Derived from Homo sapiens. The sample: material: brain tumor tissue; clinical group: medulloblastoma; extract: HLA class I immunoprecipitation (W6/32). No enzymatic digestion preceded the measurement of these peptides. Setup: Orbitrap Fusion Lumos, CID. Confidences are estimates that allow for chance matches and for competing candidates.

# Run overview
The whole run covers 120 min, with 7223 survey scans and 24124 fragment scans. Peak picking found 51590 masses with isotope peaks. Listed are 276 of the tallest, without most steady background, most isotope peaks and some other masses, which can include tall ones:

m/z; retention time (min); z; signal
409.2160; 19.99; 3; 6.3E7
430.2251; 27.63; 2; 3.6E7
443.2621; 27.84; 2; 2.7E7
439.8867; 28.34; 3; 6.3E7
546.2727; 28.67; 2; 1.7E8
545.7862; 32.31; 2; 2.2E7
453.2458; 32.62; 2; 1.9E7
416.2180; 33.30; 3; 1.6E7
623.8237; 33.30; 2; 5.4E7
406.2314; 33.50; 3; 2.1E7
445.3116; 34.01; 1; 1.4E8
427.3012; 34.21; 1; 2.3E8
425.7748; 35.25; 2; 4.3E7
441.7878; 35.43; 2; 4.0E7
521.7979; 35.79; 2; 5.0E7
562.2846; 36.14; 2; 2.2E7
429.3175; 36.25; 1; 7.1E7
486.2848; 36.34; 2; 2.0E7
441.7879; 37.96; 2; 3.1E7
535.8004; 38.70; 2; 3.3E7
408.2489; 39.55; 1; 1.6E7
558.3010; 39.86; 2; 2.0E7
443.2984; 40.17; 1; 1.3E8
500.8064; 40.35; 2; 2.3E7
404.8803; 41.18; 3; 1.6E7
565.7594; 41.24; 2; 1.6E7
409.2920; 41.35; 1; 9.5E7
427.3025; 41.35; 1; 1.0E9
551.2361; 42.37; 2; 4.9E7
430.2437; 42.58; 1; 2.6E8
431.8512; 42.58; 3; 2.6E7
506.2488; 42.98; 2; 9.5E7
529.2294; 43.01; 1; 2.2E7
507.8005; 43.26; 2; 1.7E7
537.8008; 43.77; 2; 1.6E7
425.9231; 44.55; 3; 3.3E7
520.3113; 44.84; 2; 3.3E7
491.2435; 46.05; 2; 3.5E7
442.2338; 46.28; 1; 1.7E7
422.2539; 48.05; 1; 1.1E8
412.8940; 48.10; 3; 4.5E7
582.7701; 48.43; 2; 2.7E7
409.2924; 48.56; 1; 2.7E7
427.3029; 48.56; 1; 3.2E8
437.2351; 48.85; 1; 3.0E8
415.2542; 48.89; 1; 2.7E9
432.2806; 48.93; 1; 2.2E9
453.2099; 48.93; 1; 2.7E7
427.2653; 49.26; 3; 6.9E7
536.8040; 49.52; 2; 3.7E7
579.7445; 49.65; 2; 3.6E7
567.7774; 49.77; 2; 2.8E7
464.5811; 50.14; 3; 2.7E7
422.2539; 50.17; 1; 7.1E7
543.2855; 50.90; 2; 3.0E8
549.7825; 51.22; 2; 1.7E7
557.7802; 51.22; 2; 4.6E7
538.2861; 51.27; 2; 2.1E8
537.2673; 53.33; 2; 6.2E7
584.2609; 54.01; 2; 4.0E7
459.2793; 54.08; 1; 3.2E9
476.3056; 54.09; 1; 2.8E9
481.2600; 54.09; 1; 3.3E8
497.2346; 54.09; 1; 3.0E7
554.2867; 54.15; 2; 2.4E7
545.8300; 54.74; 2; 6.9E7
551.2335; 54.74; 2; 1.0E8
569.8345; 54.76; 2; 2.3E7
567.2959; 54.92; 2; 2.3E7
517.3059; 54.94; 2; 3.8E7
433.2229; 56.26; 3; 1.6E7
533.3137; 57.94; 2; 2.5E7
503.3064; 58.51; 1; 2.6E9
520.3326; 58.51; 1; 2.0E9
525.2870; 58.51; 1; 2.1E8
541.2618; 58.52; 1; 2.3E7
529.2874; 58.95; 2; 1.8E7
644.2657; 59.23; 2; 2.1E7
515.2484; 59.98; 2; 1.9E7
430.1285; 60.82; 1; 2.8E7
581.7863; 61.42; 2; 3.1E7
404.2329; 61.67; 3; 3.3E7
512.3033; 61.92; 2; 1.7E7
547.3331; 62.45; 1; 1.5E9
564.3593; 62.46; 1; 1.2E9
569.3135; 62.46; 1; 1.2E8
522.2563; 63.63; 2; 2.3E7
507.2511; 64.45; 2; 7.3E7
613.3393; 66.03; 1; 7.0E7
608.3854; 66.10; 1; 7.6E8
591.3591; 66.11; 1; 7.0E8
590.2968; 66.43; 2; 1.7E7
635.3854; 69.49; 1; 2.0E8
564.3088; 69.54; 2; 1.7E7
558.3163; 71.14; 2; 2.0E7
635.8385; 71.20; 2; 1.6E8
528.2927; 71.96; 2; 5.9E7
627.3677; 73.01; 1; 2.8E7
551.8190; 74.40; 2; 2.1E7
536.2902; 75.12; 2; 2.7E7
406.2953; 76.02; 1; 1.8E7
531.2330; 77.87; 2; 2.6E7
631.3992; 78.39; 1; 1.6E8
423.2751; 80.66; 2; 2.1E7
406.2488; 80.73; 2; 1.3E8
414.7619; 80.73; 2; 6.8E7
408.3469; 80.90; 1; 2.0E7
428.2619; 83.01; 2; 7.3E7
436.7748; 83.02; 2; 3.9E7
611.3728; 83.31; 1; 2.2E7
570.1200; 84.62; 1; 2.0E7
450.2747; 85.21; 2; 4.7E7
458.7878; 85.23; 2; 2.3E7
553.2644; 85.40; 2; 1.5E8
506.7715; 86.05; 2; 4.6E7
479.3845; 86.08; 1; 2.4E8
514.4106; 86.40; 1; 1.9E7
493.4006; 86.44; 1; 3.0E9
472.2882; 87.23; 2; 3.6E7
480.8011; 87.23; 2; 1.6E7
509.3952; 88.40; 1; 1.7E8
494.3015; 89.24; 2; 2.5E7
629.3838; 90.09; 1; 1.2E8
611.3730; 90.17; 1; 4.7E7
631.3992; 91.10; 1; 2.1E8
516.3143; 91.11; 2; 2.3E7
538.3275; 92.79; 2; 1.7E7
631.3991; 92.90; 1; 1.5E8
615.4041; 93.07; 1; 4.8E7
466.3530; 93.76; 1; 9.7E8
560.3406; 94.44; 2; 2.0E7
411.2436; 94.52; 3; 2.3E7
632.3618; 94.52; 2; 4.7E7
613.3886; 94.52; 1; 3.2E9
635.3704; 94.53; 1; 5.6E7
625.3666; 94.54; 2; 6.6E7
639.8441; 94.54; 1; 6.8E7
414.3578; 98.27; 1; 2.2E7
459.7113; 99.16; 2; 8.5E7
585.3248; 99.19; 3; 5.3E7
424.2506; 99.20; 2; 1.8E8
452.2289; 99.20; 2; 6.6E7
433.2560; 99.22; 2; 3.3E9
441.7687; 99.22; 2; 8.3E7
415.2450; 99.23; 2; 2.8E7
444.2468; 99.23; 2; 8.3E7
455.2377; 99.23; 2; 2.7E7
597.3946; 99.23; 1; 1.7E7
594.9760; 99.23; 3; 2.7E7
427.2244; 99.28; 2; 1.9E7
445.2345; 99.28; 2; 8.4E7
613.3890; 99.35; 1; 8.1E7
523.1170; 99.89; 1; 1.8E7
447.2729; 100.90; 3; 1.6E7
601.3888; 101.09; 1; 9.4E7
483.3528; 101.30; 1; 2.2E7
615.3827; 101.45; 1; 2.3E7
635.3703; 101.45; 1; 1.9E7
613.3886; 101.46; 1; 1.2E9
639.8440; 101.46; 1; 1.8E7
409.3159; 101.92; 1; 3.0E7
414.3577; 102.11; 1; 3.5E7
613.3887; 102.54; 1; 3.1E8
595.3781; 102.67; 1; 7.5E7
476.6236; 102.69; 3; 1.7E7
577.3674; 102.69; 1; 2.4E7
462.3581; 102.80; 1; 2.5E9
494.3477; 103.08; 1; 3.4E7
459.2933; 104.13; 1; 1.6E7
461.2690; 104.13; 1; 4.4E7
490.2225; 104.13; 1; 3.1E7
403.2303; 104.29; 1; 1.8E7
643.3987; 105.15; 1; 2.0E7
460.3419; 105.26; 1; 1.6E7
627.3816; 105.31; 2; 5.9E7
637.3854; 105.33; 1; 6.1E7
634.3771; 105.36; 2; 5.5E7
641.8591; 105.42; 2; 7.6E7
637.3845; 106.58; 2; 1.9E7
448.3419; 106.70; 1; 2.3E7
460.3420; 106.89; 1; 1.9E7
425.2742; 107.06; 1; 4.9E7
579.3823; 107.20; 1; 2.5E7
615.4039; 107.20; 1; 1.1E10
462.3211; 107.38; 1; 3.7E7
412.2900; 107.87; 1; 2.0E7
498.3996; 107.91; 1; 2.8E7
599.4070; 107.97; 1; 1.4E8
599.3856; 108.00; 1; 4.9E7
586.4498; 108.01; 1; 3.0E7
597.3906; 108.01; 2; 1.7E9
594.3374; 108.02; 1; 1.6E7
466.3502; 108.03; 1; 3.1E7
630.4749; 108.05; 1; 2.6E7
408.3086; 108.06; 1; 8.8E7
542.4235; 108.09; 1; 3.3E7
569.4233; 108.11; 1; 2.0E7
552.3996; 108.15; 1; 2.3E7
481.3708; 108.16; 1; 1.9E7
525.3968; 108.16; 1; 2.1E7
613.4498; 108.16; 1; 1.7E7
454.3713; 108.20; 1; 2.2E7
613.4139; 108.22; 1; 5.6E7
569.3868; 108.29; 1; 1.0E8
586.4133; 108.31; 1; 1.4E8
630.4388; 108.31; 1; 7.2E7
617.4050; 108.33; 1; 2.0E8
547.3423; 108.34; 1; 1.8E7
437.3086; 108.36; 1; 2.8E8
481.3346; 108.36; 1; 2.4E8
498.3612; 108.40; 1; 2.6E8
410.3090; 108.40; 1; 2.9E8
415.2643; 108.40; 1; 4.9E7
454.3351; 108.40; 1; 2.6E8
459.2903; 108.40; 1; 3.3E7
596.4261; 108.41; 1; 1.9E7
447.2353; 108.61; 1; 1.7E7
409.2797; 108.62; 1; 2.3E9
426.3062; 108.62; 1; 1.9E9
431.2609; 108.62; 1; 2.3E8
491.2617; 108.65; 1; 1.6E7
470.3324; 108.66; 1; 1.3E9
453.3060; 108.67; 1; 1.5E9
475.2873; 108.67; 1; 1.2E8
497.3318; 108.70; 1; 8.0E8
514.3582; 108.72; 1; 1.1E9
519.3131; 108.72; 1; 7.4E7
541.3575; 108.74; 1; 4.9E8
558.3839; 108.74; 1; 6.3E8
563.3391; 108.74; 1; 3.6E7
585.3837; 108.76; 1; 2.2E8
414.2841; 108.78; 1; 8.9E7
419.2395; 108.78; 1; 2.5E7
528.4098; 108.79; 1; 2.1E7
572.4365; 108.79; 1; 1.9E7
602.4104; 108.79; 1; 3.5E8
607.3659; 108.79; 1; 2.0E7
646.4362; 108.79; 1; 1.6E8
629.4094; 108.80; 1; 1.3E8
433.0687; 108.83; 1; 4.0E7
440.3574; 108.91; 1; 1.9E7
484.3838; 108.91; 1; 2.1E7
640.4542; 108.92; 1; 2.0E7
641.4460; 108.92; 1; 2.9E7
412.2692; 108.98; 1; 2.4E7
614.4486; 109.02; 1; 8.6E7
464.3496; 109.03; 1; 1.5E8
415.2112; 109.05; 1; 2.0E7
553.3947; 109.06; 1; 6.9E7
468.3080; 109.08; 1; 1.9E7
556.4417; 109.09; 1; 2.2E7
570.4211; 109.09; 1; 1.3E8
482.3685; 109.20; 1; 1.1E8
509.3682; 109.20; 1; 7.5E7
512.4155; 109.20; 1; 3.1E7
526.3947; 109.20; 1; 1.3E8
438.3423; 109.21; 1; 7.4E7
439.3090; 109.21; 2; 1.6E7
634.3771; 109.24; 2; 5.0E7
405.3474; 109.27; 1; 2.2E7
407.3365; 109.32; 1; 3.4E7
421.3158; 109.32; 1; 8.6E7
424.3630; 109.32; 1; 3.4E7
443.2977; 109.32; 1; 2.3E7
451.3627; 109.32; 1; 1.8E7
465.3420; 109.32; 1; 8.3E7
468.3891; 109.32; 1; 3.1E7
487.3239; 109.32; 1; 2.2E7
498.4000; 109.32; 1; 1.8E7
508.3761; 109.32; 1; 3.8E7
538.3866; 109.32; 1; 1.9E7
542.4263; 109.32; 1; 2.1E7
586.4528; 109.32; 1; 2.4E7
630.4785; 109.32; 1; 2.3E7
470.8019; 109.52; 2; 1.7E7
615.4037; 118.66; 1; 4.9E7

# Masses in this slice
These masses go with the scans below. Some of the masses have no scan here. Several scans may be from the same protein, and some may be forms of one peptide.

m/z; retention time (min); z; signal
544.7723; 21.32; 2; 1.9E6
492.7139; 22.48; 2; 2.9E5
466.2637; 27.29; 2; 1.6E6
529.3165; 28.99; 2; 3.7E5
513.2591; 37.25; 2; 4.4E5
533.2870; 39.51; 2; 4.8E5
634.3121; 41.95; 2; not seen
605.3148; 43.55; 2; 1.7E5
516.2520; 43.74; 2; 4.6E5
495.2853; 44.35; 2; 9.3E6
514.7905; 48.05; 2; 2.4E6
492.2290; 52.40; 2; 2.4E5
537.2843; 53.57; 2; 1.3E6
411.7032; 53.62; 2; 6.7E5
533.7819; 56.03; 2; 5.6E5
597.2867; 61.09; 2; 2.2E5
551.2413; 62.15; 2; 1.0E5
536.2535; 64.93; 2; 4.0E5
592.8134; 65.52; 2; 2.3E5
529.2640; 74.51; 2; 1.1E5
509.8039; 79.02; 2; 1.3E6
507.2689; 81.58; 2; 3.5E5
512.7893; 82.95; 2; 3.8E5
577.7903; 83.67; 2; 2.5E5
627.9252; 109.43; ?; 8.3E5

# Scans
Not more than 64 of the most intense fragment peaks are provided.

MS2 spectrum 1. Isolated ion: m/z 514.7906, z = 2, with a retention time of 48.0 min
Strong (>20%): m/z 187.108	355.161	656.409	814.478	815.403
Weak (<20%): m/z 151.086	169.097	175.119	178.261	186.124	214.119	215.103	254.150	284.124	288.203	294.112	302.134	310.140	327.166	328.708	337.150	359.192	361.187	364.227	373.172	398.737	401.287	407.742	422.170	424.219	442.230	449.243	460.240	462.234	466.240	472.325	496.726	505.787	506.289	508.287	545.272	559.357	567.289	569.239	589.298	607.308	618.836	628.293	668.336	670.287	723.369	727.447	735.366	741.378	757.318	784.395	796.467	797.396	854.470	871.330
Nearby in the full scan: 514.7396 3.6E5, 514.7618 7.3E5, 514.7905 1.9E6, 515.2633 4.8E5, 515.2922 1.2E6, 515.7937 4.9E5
Interpreted peaks: 175.119: y1; 288.203: y2; 401.287: y3; 472.325: y4; 559.357: y5; 656.409: y6; 328.708: y6(2+); 727.447: y7; 364.227: y7(2+); 814.478: y8; 407.742: y8(2+); 215.103: b2; 302.134: b3; 373.172: b4; 628.293: b7; 741.378: b8; 854.470: b9; 796.467: y8-18; 398.737: y8-18(2+); 284.124: b3-18; 355.161: b4-18; 723.369: b8-18; 187.108: a2; 505.787: prec-18(2+); 169.097: internal AP; 327.166: internal APSA
Top candidate: DVSAPSAILR
Certainty: near certain
From: Ankyrin repeat domain-containing protein 40 (ANKRD40, Q6AI12)
Probably mixed in: ASLSTFQQM[+15.9949], 2+, precursor 514.74. Ions: 294.112: y2; 359.192: b4; 422.170: y3; 460.240: b5; 569.239: y4; 607.308: b6; 670.287: y5; 735.366: b7; 757.318: y6

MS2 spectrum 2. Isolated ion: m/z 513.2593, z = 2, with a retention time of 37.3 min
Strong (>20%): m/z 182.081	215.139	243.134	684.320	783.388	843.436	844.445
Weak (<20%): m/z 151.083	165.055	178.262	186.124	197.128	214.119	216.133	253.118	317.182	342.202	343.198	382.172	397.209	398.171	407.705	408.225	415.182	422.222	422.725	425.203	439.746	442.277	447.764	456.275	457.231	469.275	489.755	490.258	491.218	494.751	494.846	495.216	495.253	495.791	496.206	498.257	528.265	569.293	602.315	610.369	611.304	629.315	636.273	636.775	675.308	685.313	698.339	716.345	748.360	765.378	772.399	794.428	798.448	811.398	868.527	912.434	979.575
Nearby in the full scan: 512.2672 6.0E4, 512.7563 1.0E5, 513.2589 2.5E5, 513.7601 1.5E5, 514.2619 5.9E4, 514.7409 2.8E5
Interpreted peaks: 182.081: y1; 397.209: y3; 498.257: y4; 569.293: y5; 684.320: y6; 783.388: y7; 912.434: y8; 243.134: b2; 342.202: b3; 457.231: b4; 528.265: b5; 629.315: b6; 716.345: b7; 844.445: b8; 422.725: b8(2+); 765.378: y7-18; 611.304: b6-18; 698.339: b7-18; 215.139: a2; 216.133: internal SK; 317.182: internal TSK; 415.182: internal EVDA
Top candidate: LEVDATSKY
Certainty: near certain
From: Protein TASOR (TASOR, Q9UK61)

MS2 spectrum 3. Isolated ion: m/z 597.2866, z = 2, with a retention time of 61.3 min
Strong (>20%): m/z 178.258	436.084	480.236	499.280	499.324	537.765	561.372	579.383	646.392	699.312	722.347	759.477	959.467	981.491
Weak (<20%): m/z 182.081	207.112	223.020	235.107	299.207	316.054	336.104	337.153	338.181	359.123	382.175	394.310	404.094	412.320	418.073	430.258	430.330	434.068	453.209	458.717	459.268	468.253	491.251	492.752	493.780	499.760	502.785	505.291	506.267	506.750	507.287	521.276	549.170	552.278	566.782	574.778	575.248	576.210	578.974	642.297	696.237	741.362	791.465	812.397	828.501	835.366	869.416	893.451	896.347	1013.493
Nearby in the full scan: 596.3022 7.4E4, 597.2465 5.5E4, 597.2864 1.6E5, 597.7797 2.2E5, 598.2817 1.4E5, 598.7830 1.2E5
Interpreted peaks: 182.081: y1; 338.181: y2; 453.209: y3; 552.278: y4; 699.312: y5; 812.397: y6; 959.467: y7; 480.236: y7(2+); 235.107: b2; 382.175: b3; 642.297: b5; 741.362: b6; 506.750: b8(2+); 207.112: a2
Top candidate: YAFLM[+15.9949]VDRY
Certainty: near certain
From: Protein TASOR (TASOR, Q9UK61)

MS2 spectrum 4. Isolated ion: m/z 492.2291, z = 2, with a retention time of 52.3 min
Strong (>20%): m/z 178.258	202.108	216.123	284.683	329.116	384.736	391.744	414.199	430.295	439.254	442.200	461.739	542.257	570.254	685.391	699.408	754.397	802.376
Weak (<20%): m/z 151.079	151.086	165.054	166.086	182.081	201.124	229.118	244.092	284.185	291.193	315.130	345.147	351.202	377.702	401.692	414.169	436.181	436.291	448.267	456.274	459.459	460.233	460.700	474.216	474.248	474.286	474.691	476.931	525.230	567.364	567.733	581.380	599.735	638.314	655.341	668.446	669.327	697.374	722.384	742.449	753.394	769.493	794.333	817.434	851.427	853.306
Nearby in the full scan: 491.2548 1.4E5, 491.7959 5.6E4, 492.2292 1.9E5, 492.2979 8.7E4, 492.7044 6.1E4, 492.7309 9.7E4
Interpreted peaks: 182.081: y1; 329.116: y2; 442.200: y3; 570.254: y5; 669.327: y6; 244.092: b2; 315.130: b3; 414.199: b4; 542.257: b6; 655.341: b7; 802.376: b8; 525.230: b6-17; 638.314: b7-17
Top candidate: NEAVGALM[+15.9949]Y
Certainty: near certain
From: C-terminal-binding protein 1 (CTBP1, Q13363)

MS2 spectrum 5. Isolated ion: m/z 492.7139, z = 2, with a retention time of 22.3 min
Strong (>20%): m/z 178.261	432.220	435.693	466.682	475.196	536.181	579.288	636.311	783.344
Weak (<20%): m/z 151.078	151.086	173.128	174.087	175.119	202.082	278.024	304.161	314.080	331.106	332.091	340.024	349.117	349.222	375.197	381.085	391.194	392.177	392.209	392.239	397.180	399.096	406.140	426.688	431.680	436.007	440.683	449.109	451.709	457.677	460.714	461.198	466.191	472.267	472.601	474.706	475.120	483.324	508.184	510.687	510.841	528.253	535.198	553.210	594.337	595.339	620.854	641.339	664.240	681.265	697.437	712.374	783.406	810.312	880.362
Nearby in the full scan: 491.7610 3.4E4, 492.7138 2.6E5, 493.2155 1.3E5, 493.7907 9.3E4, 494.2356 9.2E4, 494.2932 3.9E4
Interpreted peaks: 175.119: y1; 304.161: y2; 375.197: y3; 432.220: y4; 579.288: y5; 636.311: y6; 783.344: y7; 392.177: y7(2+); 435.693: y8(2+); 202.082: b2; 349.117: b3; 406.140: b4; 553.210: b5; 681.265: b7; 810.312: b8; 426.688: y8-18(2+); 331.106: b3-18; 332.091: b3-17; 535.198: b5-18; 536.181: b5-17; 664.240: b7-17; 174.087: a2; 460.714: prec-64(2+)
Top candidate: NSM[+15.9949]GFGAER
Certainty: near certain
From: Cold shock domain-containing protein E1 (CSDE1, O75534)

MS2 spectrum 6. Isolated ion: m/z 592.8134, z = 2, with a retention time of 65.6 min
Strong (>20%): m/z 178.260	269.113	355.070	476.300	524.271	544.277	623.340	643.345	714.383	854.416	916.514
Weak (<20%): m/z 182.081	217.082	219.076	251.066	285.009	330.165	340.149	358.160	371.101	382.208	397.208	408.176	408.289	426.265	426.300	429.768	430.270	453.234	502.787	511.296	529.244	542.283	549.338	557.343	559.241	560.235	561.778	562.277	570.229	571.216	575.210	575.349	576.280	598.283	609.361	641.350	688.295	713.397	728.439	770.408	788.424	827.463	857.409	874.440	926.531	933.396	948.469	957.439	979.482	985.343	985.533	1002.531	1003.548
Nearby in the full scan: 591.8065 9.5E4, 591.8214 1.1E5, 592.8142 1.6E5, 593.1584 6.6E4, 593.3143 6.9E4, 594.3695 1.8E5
Interpreted peaks: 182.081: y1; 269.113: y2; 397.208: y3; 544.277: y4; 643.345: y5; 714.383: y6; 827.463: y7; 926.531: y8; 358.160: b3; 542.283: b5; 641.350: b6; 788.424: b7; 916.514: b8; 1003.548: b9; 340.149: b3-18; 453.234: b4-18; 524.271: b5-18; 623.340: b6-18; 770.408: b7-18; 985.533: b9-18; 330.165: a3
Top candidate: EEVLAVFKSY
Certainty: near certain
From: THO complex subunit 1 (THOC1, Q96FV9)

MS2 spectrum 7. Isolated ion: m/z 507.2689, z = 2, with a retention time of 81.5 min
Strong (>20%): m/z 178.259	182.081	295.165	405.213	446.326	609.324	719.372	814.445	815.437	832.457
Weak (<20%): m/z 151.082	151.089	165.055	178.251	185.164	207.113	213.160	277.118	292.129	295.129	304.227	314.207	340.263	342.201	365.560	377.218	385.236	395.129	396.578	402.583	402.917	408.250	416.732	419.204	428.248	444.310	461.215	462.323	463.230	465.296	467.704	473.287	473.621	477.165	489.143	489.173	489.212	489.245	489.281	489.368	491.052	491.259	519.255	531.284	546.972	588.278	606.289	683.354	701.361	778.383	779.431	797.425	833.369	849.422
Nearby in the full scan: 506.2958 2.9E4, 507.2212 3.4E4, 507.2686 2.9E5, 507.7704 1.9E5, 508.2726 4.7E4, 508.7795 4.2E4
Interpreted peaks: 182.081: y1; 295.165: y2; 408.250: y3; 609.324: y5; 779.431: y7; 292.129: b3; 405.213: b4; 519.255: b5; 606.289: b6; 719.372: b7; 832.457: b8; 588.278: b6-18; 701.361: b7-18; 814.445: b8-18; 815.437: b8-17; 207.113: a2; 377.218: a4; 491.259: a5; 314.207: internal SIL; 428.248: internal INSI
Top candidate: SFGINSILY
Certainty: near certain
From: Mitotic spindle assembly checkpoint protein MAD2A (MAD2L1, Q13257)

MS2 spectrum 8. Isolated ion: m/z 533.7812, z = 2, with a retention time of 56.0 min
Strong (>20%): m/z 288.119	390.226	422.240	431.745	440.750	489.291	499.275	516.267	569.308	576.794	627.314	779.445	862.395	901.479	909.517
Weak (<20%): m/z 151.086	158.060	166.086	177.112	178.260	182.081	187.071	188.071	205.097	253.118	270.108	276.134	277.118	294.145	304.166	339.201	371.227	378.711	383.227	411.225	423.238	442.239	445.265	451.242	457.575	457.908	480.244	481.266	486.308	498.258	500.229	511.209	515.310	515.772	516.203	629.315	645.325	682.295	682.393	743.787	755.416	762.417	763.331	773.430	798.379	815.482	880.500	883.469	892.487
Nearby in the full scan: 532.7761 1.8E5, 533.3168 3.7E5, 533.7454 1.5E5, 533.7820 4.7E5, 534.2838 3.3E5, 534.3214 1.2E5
Interpreted peaks: 166.086: y1; 294.145: y2; 422.240: y3; 569.308: y4; 682.393: y5; 779.445: y6; 390.226: y6(2+); 880.500: y7; 440.750: y7(2+); 187.071: b2; 288.119: b3; 498.258: b5; 645.325: b6; 901.479: b8; 451.242: b8(2+); 276.134: y2-18; 277.118: y2-17; 762.417: y6-17; 431.745: y7-18(2+); 270.108: b3-18; 480.244: b5-18; 627.314: b6-18; 755.416: b7-18; 883.469: b8-18; 442.239: b8-18(2+); 486.308: internal PLFK
Top candidate: GETPLFKQF
Certainty: toss-up
Could also be: GETPIFKQF (toss-up)
I/L variants: identical fragment masses.
From: Gelsolin (GSN, P06396) (or a close relative)

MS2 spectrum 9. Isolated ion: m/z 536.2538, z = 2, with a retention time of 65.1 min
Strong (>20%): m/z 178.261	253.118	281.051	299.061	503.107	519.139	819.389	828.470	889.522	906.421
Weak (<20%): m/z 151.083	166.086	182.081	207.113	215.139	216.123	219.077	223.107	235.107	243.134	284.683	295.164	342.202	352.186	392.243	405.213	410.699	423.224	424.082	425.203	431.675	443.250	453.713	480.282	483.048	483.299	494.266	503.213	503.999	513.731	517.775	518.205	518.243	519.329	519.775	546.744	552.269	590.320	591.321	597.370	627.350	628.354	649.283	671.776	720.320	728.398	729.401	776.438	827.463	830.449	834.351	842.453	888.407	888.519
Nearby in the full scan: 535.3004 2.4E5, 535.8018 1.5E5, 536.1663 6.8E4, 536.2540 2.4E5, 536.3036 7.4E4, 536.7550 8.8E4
Interpreted peaks: 166.086: y1; 253.118: y2; 352.186: y3; 423.224: y4; 552.269: y5; 649.283: b5; 720.320: b6; 819.389: b7; 906.421: b8; 235.107: y2-18; 405.213: y4-18; 503.213: b4-17; 888.407: b8-18
Top candidate: QEYVEAVSF
Certainty: near certain
From: Translin-associated protein X (TSNAX, Q99598)
Probably mixed in: LEVTFGKLY, 2+, precursor 535.30. Ions: 182.081: y1; 243.134: b2; 295.164: y2; 342.202: b3; 443.250: b4; 480.282: y4; 590.320: b5; 627.350: y5; 728.398: y6; 827.463: y7; 888.519: b8

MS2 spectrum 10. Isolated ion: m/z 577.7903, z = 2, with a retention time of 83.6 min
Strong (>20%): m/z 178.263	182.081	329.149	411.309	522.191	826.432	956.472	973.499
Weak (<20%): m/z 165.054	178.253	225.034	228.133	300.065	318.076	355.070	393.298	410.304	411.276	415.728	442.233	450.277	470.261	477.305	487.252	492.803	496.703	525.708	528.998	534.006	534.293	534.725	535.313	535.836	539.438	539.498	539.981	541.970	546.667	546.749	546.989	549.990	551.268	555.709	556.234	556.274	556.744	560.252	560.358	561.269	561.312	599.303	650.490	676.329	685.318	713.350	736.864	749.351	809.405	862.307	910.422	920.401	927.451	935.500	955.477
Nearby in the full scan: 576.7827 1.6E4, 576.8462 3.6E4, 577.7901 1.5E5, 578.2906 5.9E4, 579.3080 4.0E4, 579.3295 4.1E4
Interpreted peaks: 182.081: y1; 329.149: y2; 442.233: y3; 556.274: y4; 685.318: y5; 927.451: y7; 228.133: b2; 470.261: b4; 599.303: b5; 713.350: b6; 826.432: b7; 973.499: b8; 910.422: y7-17; 809.405: b7-17; 956.472: b8-17
Top candidate: NILEENLFY
Certainty: near certain
From: Sterile alpha motif domain-containing protein 9-like (SAMD9L, Q8IVG5)

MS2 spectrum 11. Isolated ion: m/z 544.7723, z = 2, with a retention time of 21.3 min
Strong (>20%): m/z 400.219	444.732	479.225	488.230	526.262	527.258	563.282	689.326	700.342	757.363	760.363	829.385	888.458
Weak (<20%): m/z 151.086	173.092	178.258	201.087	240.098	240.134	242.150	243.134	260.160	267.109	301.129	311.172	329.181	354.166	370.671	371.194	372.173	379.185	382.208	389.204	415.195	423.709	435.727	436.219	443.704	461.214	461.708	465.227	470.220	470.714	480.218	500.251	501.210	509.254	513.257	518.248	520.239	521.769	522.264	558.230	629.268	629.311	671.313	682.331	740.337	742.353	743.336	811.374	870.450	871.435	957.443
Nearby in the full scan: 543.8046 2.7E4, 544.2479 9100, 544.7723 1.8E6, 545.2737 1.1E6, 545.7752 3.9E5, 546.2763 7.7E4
Interpreted peaks: 260.160: y2; 389.204: y3; 526.262: y4; 689.326: y5; 760.363: y6; 888.458: y7; 444.732: y7(2+); 509.254: y8(2+); 201.087: b2; 329.181: b3; 400.219: b4; 563.282: b5; 700.342: b6; 829.385: b7; 415.195: b7(2+); 957.443: b8; 479.225: b8(2+); 242.150: y2-18; 243.134: y2-17; 371.194: y3-18; 372.173: y3-17; 671.313: y5-18; 742.353: y6-18; 743.336: y6-17; 870.450: y7-18; 871.435: y7-17; 435.727: y7-18(2+); 436.219: y7-17(2+); 500.251: y8-18(2+); 311.172: b3-18; 382.208: b4-18; 682.331: b6-18; 811.374: b7-18; 470.220: b8-18(2+); 470.714: b8-17(2+); 173.092: a2; 267.109: internal HE; 301.129: internal YH; 501.210: internal AYHE; 558.230: internal YHEQ
Top candidate: AEKAYHEQL
Certainty: near certain
From: Tubulin alpha-1A chain (TUBA1A, Q71U36) (or a close relative)

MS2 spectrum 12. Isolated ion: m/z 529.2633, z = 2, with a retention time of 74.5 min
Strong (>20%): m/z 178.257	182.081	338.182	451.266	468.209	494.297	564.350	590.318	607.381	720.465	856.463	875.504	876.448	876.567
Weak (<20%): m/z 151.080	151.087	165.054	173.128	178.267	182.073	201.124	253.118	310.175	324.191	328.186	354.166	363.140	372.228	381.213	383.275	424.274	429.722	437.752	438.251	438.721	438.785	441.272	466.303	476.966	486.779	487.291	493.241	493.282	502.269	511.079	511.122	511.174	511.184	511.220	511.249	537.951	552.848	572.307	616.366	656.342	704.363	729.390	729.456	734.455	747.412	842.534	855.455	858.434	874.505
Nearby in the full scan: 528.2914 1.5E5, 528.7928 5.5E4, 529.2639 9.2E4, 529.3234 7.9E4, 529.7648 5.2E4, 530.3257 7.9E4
Interpreted peaks: 182.081: y1; 253.118: y2; 354.166: y3; 468.209: y4; 590.318: b5; 704.363: b6; 876.448: b8; 572.307: b5-18; 858.434: b8-18
Top candidate: FTLDINTAY
Certainty: near certain
From: MICOS complex subunit MIC60 (IMMT, Q16891)

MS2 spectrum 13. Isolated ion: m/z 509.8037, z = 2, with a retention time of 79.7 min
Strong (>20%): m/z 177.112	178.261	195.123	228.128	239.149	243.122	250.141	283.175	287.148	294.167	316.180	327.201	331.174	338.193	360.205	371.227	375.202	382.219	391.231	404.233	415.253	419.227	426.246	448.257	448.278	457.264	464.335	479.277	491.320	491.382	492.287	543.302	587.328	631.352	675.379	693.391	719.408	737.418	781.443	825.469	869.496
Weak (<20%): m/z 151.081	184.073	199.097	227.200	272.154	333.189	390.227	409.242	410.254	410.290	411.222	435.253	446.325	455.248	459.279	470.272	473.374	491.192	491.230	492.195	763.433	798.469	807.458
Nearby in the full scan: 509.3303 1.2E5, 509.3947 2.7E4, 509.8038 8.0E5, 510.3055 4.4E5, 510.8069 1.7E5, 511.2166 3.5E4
Interpreted peaks: no assignments
Top candidate: unknown

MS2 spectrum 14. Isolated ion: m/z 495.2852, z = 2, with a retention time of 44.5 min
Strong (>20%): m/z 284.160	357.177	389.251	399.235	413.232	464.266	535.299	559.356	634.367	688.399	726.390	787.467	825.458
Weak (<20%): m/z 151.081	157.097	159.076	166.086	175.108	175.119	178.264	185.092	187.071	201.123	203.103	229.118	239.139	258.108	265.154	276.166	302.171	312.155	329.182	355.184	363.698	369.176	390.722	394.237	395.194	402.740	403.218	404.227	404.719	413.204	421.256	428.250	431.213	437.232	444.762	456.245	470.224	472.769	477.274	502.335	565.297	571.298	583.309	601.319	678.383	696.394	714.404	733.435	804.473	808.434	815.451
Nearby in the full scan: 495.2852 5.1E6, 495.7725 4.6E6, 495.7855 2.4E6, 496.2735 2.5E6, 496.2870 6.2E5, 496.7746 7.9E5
Interpreted peaks: 175.119: y1; 276.166: y2; 389.251: y3; 502.335: y4; 559.356: y5; 688.399: y6; 787.467: y7; 394.237: y7(2+); 444.762: y8(2+); 203.103: b2; 302.171: b3; 431.213: b4; 601.319: b6; 714.404: b7; 815.451: b8; 185.092: b2-18; 284.160: b3-18; 413.204: b4-18; 470.224: b5-18; 583.309: b6-18; 696.394: b7-18; 175.108: a2; 403.218: a4
Top candidate: TTVEGLITR
Certainty: near certain
From: Zinc finger protein ZPR1 (ZPR1, O75312)
Probably mixed in: GEAVVNRVF, 2+, precursor 495.77. Ions: 166.086: y1; 187.071: b2; 258.108: b3; 265.154: y2; 357.177: b4; 421.256: y3; 456.245: b5; 535.299: y4; 634.367: y5; 726.390: b7; 733.435: y6; 804.473: y7; 825.458: b8

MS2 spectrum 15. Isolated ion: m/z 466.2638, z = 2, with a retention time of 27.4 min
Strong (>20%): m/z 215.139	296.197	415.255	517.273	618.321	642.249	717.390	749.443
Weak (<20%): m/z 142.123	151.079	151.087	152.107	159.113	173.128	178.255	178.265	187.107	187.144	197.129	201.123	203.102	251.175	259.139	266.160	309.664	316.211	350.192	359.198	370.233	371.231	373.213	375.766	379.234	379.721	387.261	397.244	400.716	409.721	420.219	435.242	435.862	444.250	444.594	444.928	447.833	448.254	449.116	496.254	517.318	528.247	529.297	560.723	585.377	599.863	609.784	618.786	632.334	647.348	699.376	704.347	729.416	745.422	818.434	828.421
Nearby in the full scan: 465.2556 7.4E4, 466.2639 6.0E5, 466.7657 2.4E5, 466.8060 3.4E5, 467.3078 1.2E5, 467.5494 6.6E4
Interpreted peaks: 420.219: y4; 517.273: y5; 259.139: y5(2+); 618.321: y6; 309.664: y6(2+); 717.390: y7; 359.198: y7(2+); 818.434: y8; 409.721: y8(2+); 215.139: b2; 415.255: b4; 699.376: y7-18; 350.192: y7-18(2+); 400.716: y8-18(2+); 197.129: b2-18; 296.197: b3-18; 397.244: b4-18; 187.144: a2; 387.261: a4; 173.128: internal TV-28; 201.123: internal TV
Top candidate: LTVTPGTSR
Certainty: near certain
From: Transmembrane protein 108 (TMEM108, Q6UXF1)

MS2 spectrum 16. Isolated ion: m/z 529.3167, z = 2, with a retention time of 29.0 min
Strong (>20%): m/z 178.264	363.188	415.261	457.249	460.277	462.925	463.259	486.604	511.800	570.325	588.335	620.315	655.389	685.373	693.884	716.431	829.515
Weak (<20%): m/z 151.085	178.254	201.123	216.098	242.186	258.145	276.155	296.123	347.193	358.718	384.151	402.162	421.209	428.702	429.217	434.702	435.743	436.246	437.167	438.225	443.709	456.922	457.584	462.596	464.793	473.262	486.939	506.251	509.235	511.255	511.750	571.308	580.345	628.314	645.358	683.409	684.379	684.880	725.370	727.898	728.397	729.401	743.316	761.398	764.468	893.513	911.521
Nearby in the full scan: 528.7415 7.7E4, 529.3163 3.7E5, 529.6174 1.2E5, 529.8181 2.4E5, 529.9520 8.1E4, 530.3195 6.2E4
Interpreted peaks: 276.155: y2; 347.193: y3; 460.277: y4; 588.335: y5; 716.431: y6; 358.718: y6(2+); 829.515: y7; 415.261: y7(2+); 464.793: y8(2+); 911.521: b8; 258.145: y2-18; 570.325: y5-18; 571.308: y5-17; 580.345: b5-18; 764.468: b7-18; 893.513: b8-18; 201.123: a2
Top candidate: EVLKQLAEK
Certainty: near certain
From: Stathmin (STMN1, P16949)

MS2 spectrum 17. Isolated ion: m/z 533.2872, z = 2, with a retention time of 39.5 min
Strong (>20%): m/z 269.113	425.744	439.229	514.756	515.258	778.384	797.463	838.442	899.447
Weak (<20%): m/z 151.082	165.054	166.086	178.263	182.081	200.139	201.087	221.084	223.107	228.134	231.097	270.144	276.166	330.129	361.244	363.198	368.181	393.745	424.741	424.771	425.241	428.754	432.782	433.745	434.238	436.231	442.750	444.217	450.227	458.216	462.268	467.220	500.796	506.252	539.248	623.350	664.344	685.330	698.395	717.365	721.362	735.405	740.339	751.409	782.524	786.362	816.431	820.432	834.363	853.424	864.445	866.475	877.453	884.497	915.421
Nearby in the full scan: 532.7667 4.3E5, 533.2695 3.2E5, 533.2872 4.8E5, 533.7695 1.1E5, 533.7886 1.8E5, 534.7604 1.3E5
Interpreted peaks: 182.081: y1; 269.113: y2; 368.181: y3; 623.350: y5; 751.409: y6; 838.442: y7; 228.134: b2; 698.395: b6; 797.463: b7; 884.497: b8; 442.750: b8(2+); 820.432: y7-18; 866.475: b8-18; 433.745: b8-18(2+); 434.238: b8-17(2+); 200.139: a2
Top candidate: NLSQRVVSY
Certainty: near certain
From: Probable ATP-dependent RNA helicase DHX37 (DHX37, Q8IY37)
Probably mixed in: AEEAEKQLF, 2+, precursor 532.77. Ions: 166.086: y1; 201.087: b2; 330.129: b3; 735.405: y6; 786.362: b7; 864.445: y7; 899.447: b8

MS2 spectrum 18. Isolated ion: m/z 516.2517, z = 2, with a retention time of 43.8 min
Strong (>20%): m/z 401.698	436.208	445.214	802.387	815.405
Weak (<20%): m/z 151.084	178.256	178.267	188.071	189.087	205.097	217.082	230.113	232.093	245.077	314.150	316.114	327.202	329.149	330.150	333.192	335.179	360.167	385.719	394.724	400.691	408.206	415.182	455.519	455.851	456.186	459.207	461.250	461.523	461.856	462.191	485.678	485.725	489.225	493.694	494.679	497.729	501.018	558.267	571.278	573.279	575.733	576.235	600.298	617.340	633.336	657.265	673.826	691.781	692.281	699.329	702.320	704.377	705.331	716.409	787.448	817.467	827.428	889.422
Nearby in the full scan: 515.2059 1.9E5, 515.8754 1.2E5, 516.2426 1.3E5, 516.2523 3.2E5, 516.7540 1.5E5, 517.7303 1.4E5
Interpreted peaks: 558.267: y4; 705.331: y5; 802.387: y6; 401.698: y6(2+); 889.422: y7; 445.214: y7(2+); 230.113: b3; 436.208: y7-18(2+)
Top candidate: AASPFYRGY
Certainty: near certain
From: Glutamate--cysteine ligase catalytic subunit (GCLC, P48506)
Probably mixed in: SEIENVHGF, 2+, precursor 516.24. Ions: 217.082: b2; 360.167: y3; 459.207: b4; 573.279: y5; 702.320: y6; 815.405: y7

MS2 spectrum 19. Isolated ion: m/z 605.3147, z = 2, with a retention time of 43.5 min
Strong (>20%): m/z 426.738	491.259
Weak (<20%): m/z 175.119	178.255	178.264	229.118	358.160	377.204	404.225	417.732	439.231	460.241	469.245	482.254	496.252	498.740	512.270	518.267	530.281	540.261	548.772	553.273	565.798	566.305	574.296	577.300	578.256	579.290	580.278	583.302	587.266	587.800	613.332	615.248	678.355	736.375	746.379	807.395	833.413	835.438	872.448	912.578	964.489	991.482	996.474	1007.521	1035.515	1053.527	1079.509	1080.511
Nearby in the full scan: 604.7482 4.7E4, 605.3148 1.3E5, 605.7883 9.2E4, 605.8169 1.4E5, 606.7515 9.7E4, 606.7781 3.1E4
Interpreted peaks: 175.119: y1; 439.231: y3; 496.252: y4; 377.204: y6(2+); 426.738: y7(2+); 491.259: y8(2+); 548.772: y9(2+); 229.118: b2; 358.160: b3; 613.332: b5; 872.448: b8; 1035.515: b9; 579.290: y5-18; 580.278: y5-17; 736.375: y6-17; 835.438: y7-17; 417.732: y7-18(2+); 964.489: y8-17; 482.254: y8-18(2+); 1079.509: y9-17; 540.261: y9-17(2+); 1007.521: a9; 1080.511: y9-17 isotope
Top candidate: IDEVRTGTYR
Certainty: near certain
From: Tubulin alpha-1A chain (TUBA1A, Q71U36) (or a close relative)
Probably mixed in: DVYSDLNTQR, 2+, precursor 605.79. Ions: 404.225: y3; 518.267: y4; 746.379: y6; 833.413: y7; 996.474: y8

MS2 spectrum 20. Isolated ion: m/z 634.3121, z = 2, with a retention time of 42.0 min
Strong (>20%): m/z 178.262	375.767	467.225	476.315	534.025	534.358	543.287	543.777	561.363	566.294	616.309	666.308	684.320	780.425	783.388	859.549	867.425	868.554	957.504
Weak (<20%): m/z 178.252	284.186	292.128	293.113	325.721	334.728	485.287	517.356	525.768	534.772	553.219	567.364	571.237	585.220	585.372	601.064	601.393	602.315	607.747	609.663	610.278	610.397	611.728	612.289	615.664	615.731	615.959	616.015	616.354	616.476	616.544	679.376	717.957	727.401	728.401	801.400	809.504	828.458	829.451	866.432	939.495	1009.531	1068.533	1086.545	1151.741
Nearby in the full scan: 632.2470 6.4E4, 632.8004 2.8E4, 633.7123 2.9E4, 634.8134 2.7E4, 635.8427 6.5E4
Interpreted peaks: 467.225: y3; 566.294: y4; 679.376: y5; 780.425: y6; 1009.531: y8; 801.400: b7; 957.504: b8; 1086.545: b9; 543.777: b9(2+); 293.113: y2-18; 571.237: b5-18; 684.320: b6-18; 783.388: b7-18; 939.495: b8-18; 1068.533: b9-18; 534.772: b9-18(2+)
Top candidate: EETQTLVREY
Certainty: near certain
From: Elongation factor 1-gamma (EEF1G, P26641)

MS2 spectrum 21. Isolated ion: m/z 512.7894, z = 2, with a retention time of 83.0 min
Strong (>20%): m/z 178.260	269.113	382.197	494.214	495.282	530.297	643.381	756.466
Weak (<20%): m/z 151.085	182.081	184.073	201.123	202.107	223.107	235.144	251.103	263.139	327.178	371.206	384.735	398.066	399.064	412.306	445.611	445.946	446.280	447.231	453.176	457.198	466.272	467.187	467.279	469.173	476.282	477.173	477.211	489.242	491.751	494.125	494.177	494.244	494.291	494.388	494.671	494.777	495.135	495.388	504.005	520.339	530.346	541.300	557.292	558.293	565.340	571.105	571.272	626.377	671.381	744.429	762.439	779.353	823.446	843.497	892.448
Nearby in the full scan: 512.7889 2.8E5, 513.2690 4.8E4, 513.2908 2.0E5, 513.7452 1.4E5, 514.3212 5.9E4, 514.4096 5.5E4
Interpreted peaks: 182.081: y1; 269.113: y2; 382.197: y3; 495.282: y4; 762.439: y7; 263.139: b2; 530.297: b5; 643.381: b6; 756.466: b7; 843.497: b8; 251.103: y2-18; 744.429: y7-18; 235.144: a2; 201.123: internal LS
Top candidate: YVPGLLLSY
Certainty: near certain
From: Reticulophagy regulator 3 (RETREG3, Q86VR2)

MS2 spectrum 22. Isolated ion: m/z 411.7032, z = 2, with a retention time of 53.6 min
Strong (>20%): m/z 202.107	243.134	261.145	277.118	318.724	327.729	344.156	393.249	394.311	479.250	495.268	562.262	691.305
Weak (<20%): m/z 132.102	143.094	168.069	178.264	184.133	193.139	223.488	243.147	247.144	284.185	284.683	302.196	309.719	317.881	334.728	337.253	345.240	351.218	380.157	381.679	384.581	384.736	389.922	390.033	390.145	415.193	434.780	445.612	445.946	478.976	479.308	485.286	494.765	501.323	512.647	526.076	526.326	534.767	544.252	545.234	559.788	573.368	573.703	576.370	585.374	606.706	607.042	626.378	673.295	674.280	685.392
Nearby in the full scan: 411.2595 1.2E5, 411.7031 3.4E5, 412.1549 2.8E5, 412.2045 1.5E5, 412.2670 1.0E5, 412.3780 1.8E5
Interpreted peaks: 132.102: y1; 261.145: y2; 479.250: y4; 344.156: b4; 415.193: b5; 562.262: b6; 691.305: b7; 243.134: y2-18; 544.252: b6-18; 545.234: b6-17; 673.295: b7-18; 674.280: b7-17
Top candidate: ASGQAFEL
Certainty: likely
Could also be: NQTAFEI (long shot); TNQAFEI (long shot)
The fragments do not clearly separate these candidates.
From: Stathmin (STMN1, P16949) (or a close relative), if the peptide is right

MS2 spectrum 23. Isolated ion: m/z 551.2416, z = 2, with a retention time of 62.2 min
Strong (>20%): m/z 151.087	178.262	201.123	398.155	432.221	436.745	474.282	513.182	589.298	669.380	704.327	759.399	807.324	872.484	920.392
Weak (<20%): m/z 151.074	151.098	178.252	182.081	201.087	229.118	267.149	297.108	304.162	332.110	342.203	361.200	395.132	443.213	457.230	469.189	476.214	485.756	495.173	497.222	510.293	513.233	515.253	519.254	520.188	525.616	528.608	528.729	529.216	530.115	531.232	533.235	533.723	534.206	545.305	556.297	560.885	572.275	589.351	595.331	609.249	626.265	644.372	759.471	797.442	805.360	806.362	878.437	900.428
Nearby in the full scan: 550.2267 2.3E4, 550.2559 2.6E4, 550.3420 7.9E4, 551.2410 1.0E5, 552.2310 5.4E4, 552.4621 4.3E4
Interpreted peaks: 182.081: y1; 398.155: y3; 513.182: y4; 626.265: y5; 201.087: b2; 476.214: b4; 589.298: b5; 704.327: b6; 920.392: b8; 495.173: y4-18; 572.275: b5-17; 332.110: internal DDT
Top candidate: AEFQIDDTY
Certainty: near certain
From: GTP-binding protein 1 (GTPBP1, O00178)

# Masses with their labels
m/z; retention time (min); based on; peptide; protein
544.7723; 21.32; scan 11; AEKAYHEQL; TUBA1A (or a close relative)
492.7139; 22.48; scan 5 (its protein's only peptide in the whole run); NSM[+15.9949]GFGAER; CSDE1 (rests on one peptide)
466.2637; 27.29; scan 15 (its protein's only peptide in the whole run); LTVTPGTSR; TMEM108 (rests on one peptide)
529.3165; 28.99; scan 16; EVLKQLAEK; STMN1
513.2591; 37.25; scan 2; LEVDATSKY; TASOR
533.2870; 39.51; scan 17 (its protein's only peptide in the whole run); NLSQRVVSY; DHX37 (rests on one peptide)
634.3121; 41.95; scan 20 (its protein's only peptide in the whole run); EETQTLVREY; EEF1G (rests on one peptide)
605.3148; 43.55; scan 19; IDEVRTGTYR; TUBA1A (or a close relative)
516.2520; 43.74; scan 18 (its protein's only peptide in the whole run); AASPFYRGY; GCLC (rests on one peptide)
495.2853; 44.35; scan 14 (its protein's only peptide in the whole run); TTVEGLITR; ZPR1 (rests on one peptide)
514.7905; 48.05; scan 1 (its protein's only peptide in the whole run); DVSAPSAILR; ANKRD40 (rests on one peptide)
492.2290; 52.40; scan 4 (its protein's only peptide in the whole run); NEAVGALM[+15.9949]Y; CTBP1 (rests on one peptide)
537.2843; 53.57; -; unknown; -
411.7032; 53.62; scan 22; ASGQAFEL (uncertain); STMN1 (or a close relative), if the peptide is right
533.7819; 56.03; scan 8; GETPLFKQF (I or L uncertain); GSN (or a close relative)
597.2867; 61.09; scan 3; YAFLM[+15.9949]VDRY; TASOR
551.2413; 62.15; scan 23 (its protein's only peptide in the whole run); AEFQIDDTY; GTPBP1 (rests on one peptide)
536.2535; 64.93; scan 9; QEYVEAVSF; TSNAX
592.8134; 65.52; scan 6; EEVLAVFKSY; THOC1
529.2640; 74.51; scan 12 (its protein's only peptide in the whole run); FTLDINTAY; IMMT (rests on one peptide)
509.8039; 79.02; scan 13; unknown; -
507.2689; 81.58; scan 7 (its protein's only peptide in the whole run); SFGINSILY; MAD2L1 (rests on one peptide)
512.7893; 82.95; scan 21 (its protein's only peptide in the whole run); YVPGLLLSY; RETREG3 (rests on one peptide)
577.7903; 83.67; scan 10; NILEENLFY; SAMD9L
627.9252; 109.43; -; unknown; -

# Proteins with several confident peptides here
- Scans 2 and 3: 2 peptides of Protein TASOR (TASOR, Q9UK61). These scans cover residues 181-189 and 846-854 of its 1670 residues.
- Scans 11 and 19: 2 peptides of Tubulin alpha-1A chain (TUBA1A, Q71U36). These scans cover residues 75-84 and 278-286 of its 451 residues. Each could also come from a close relative.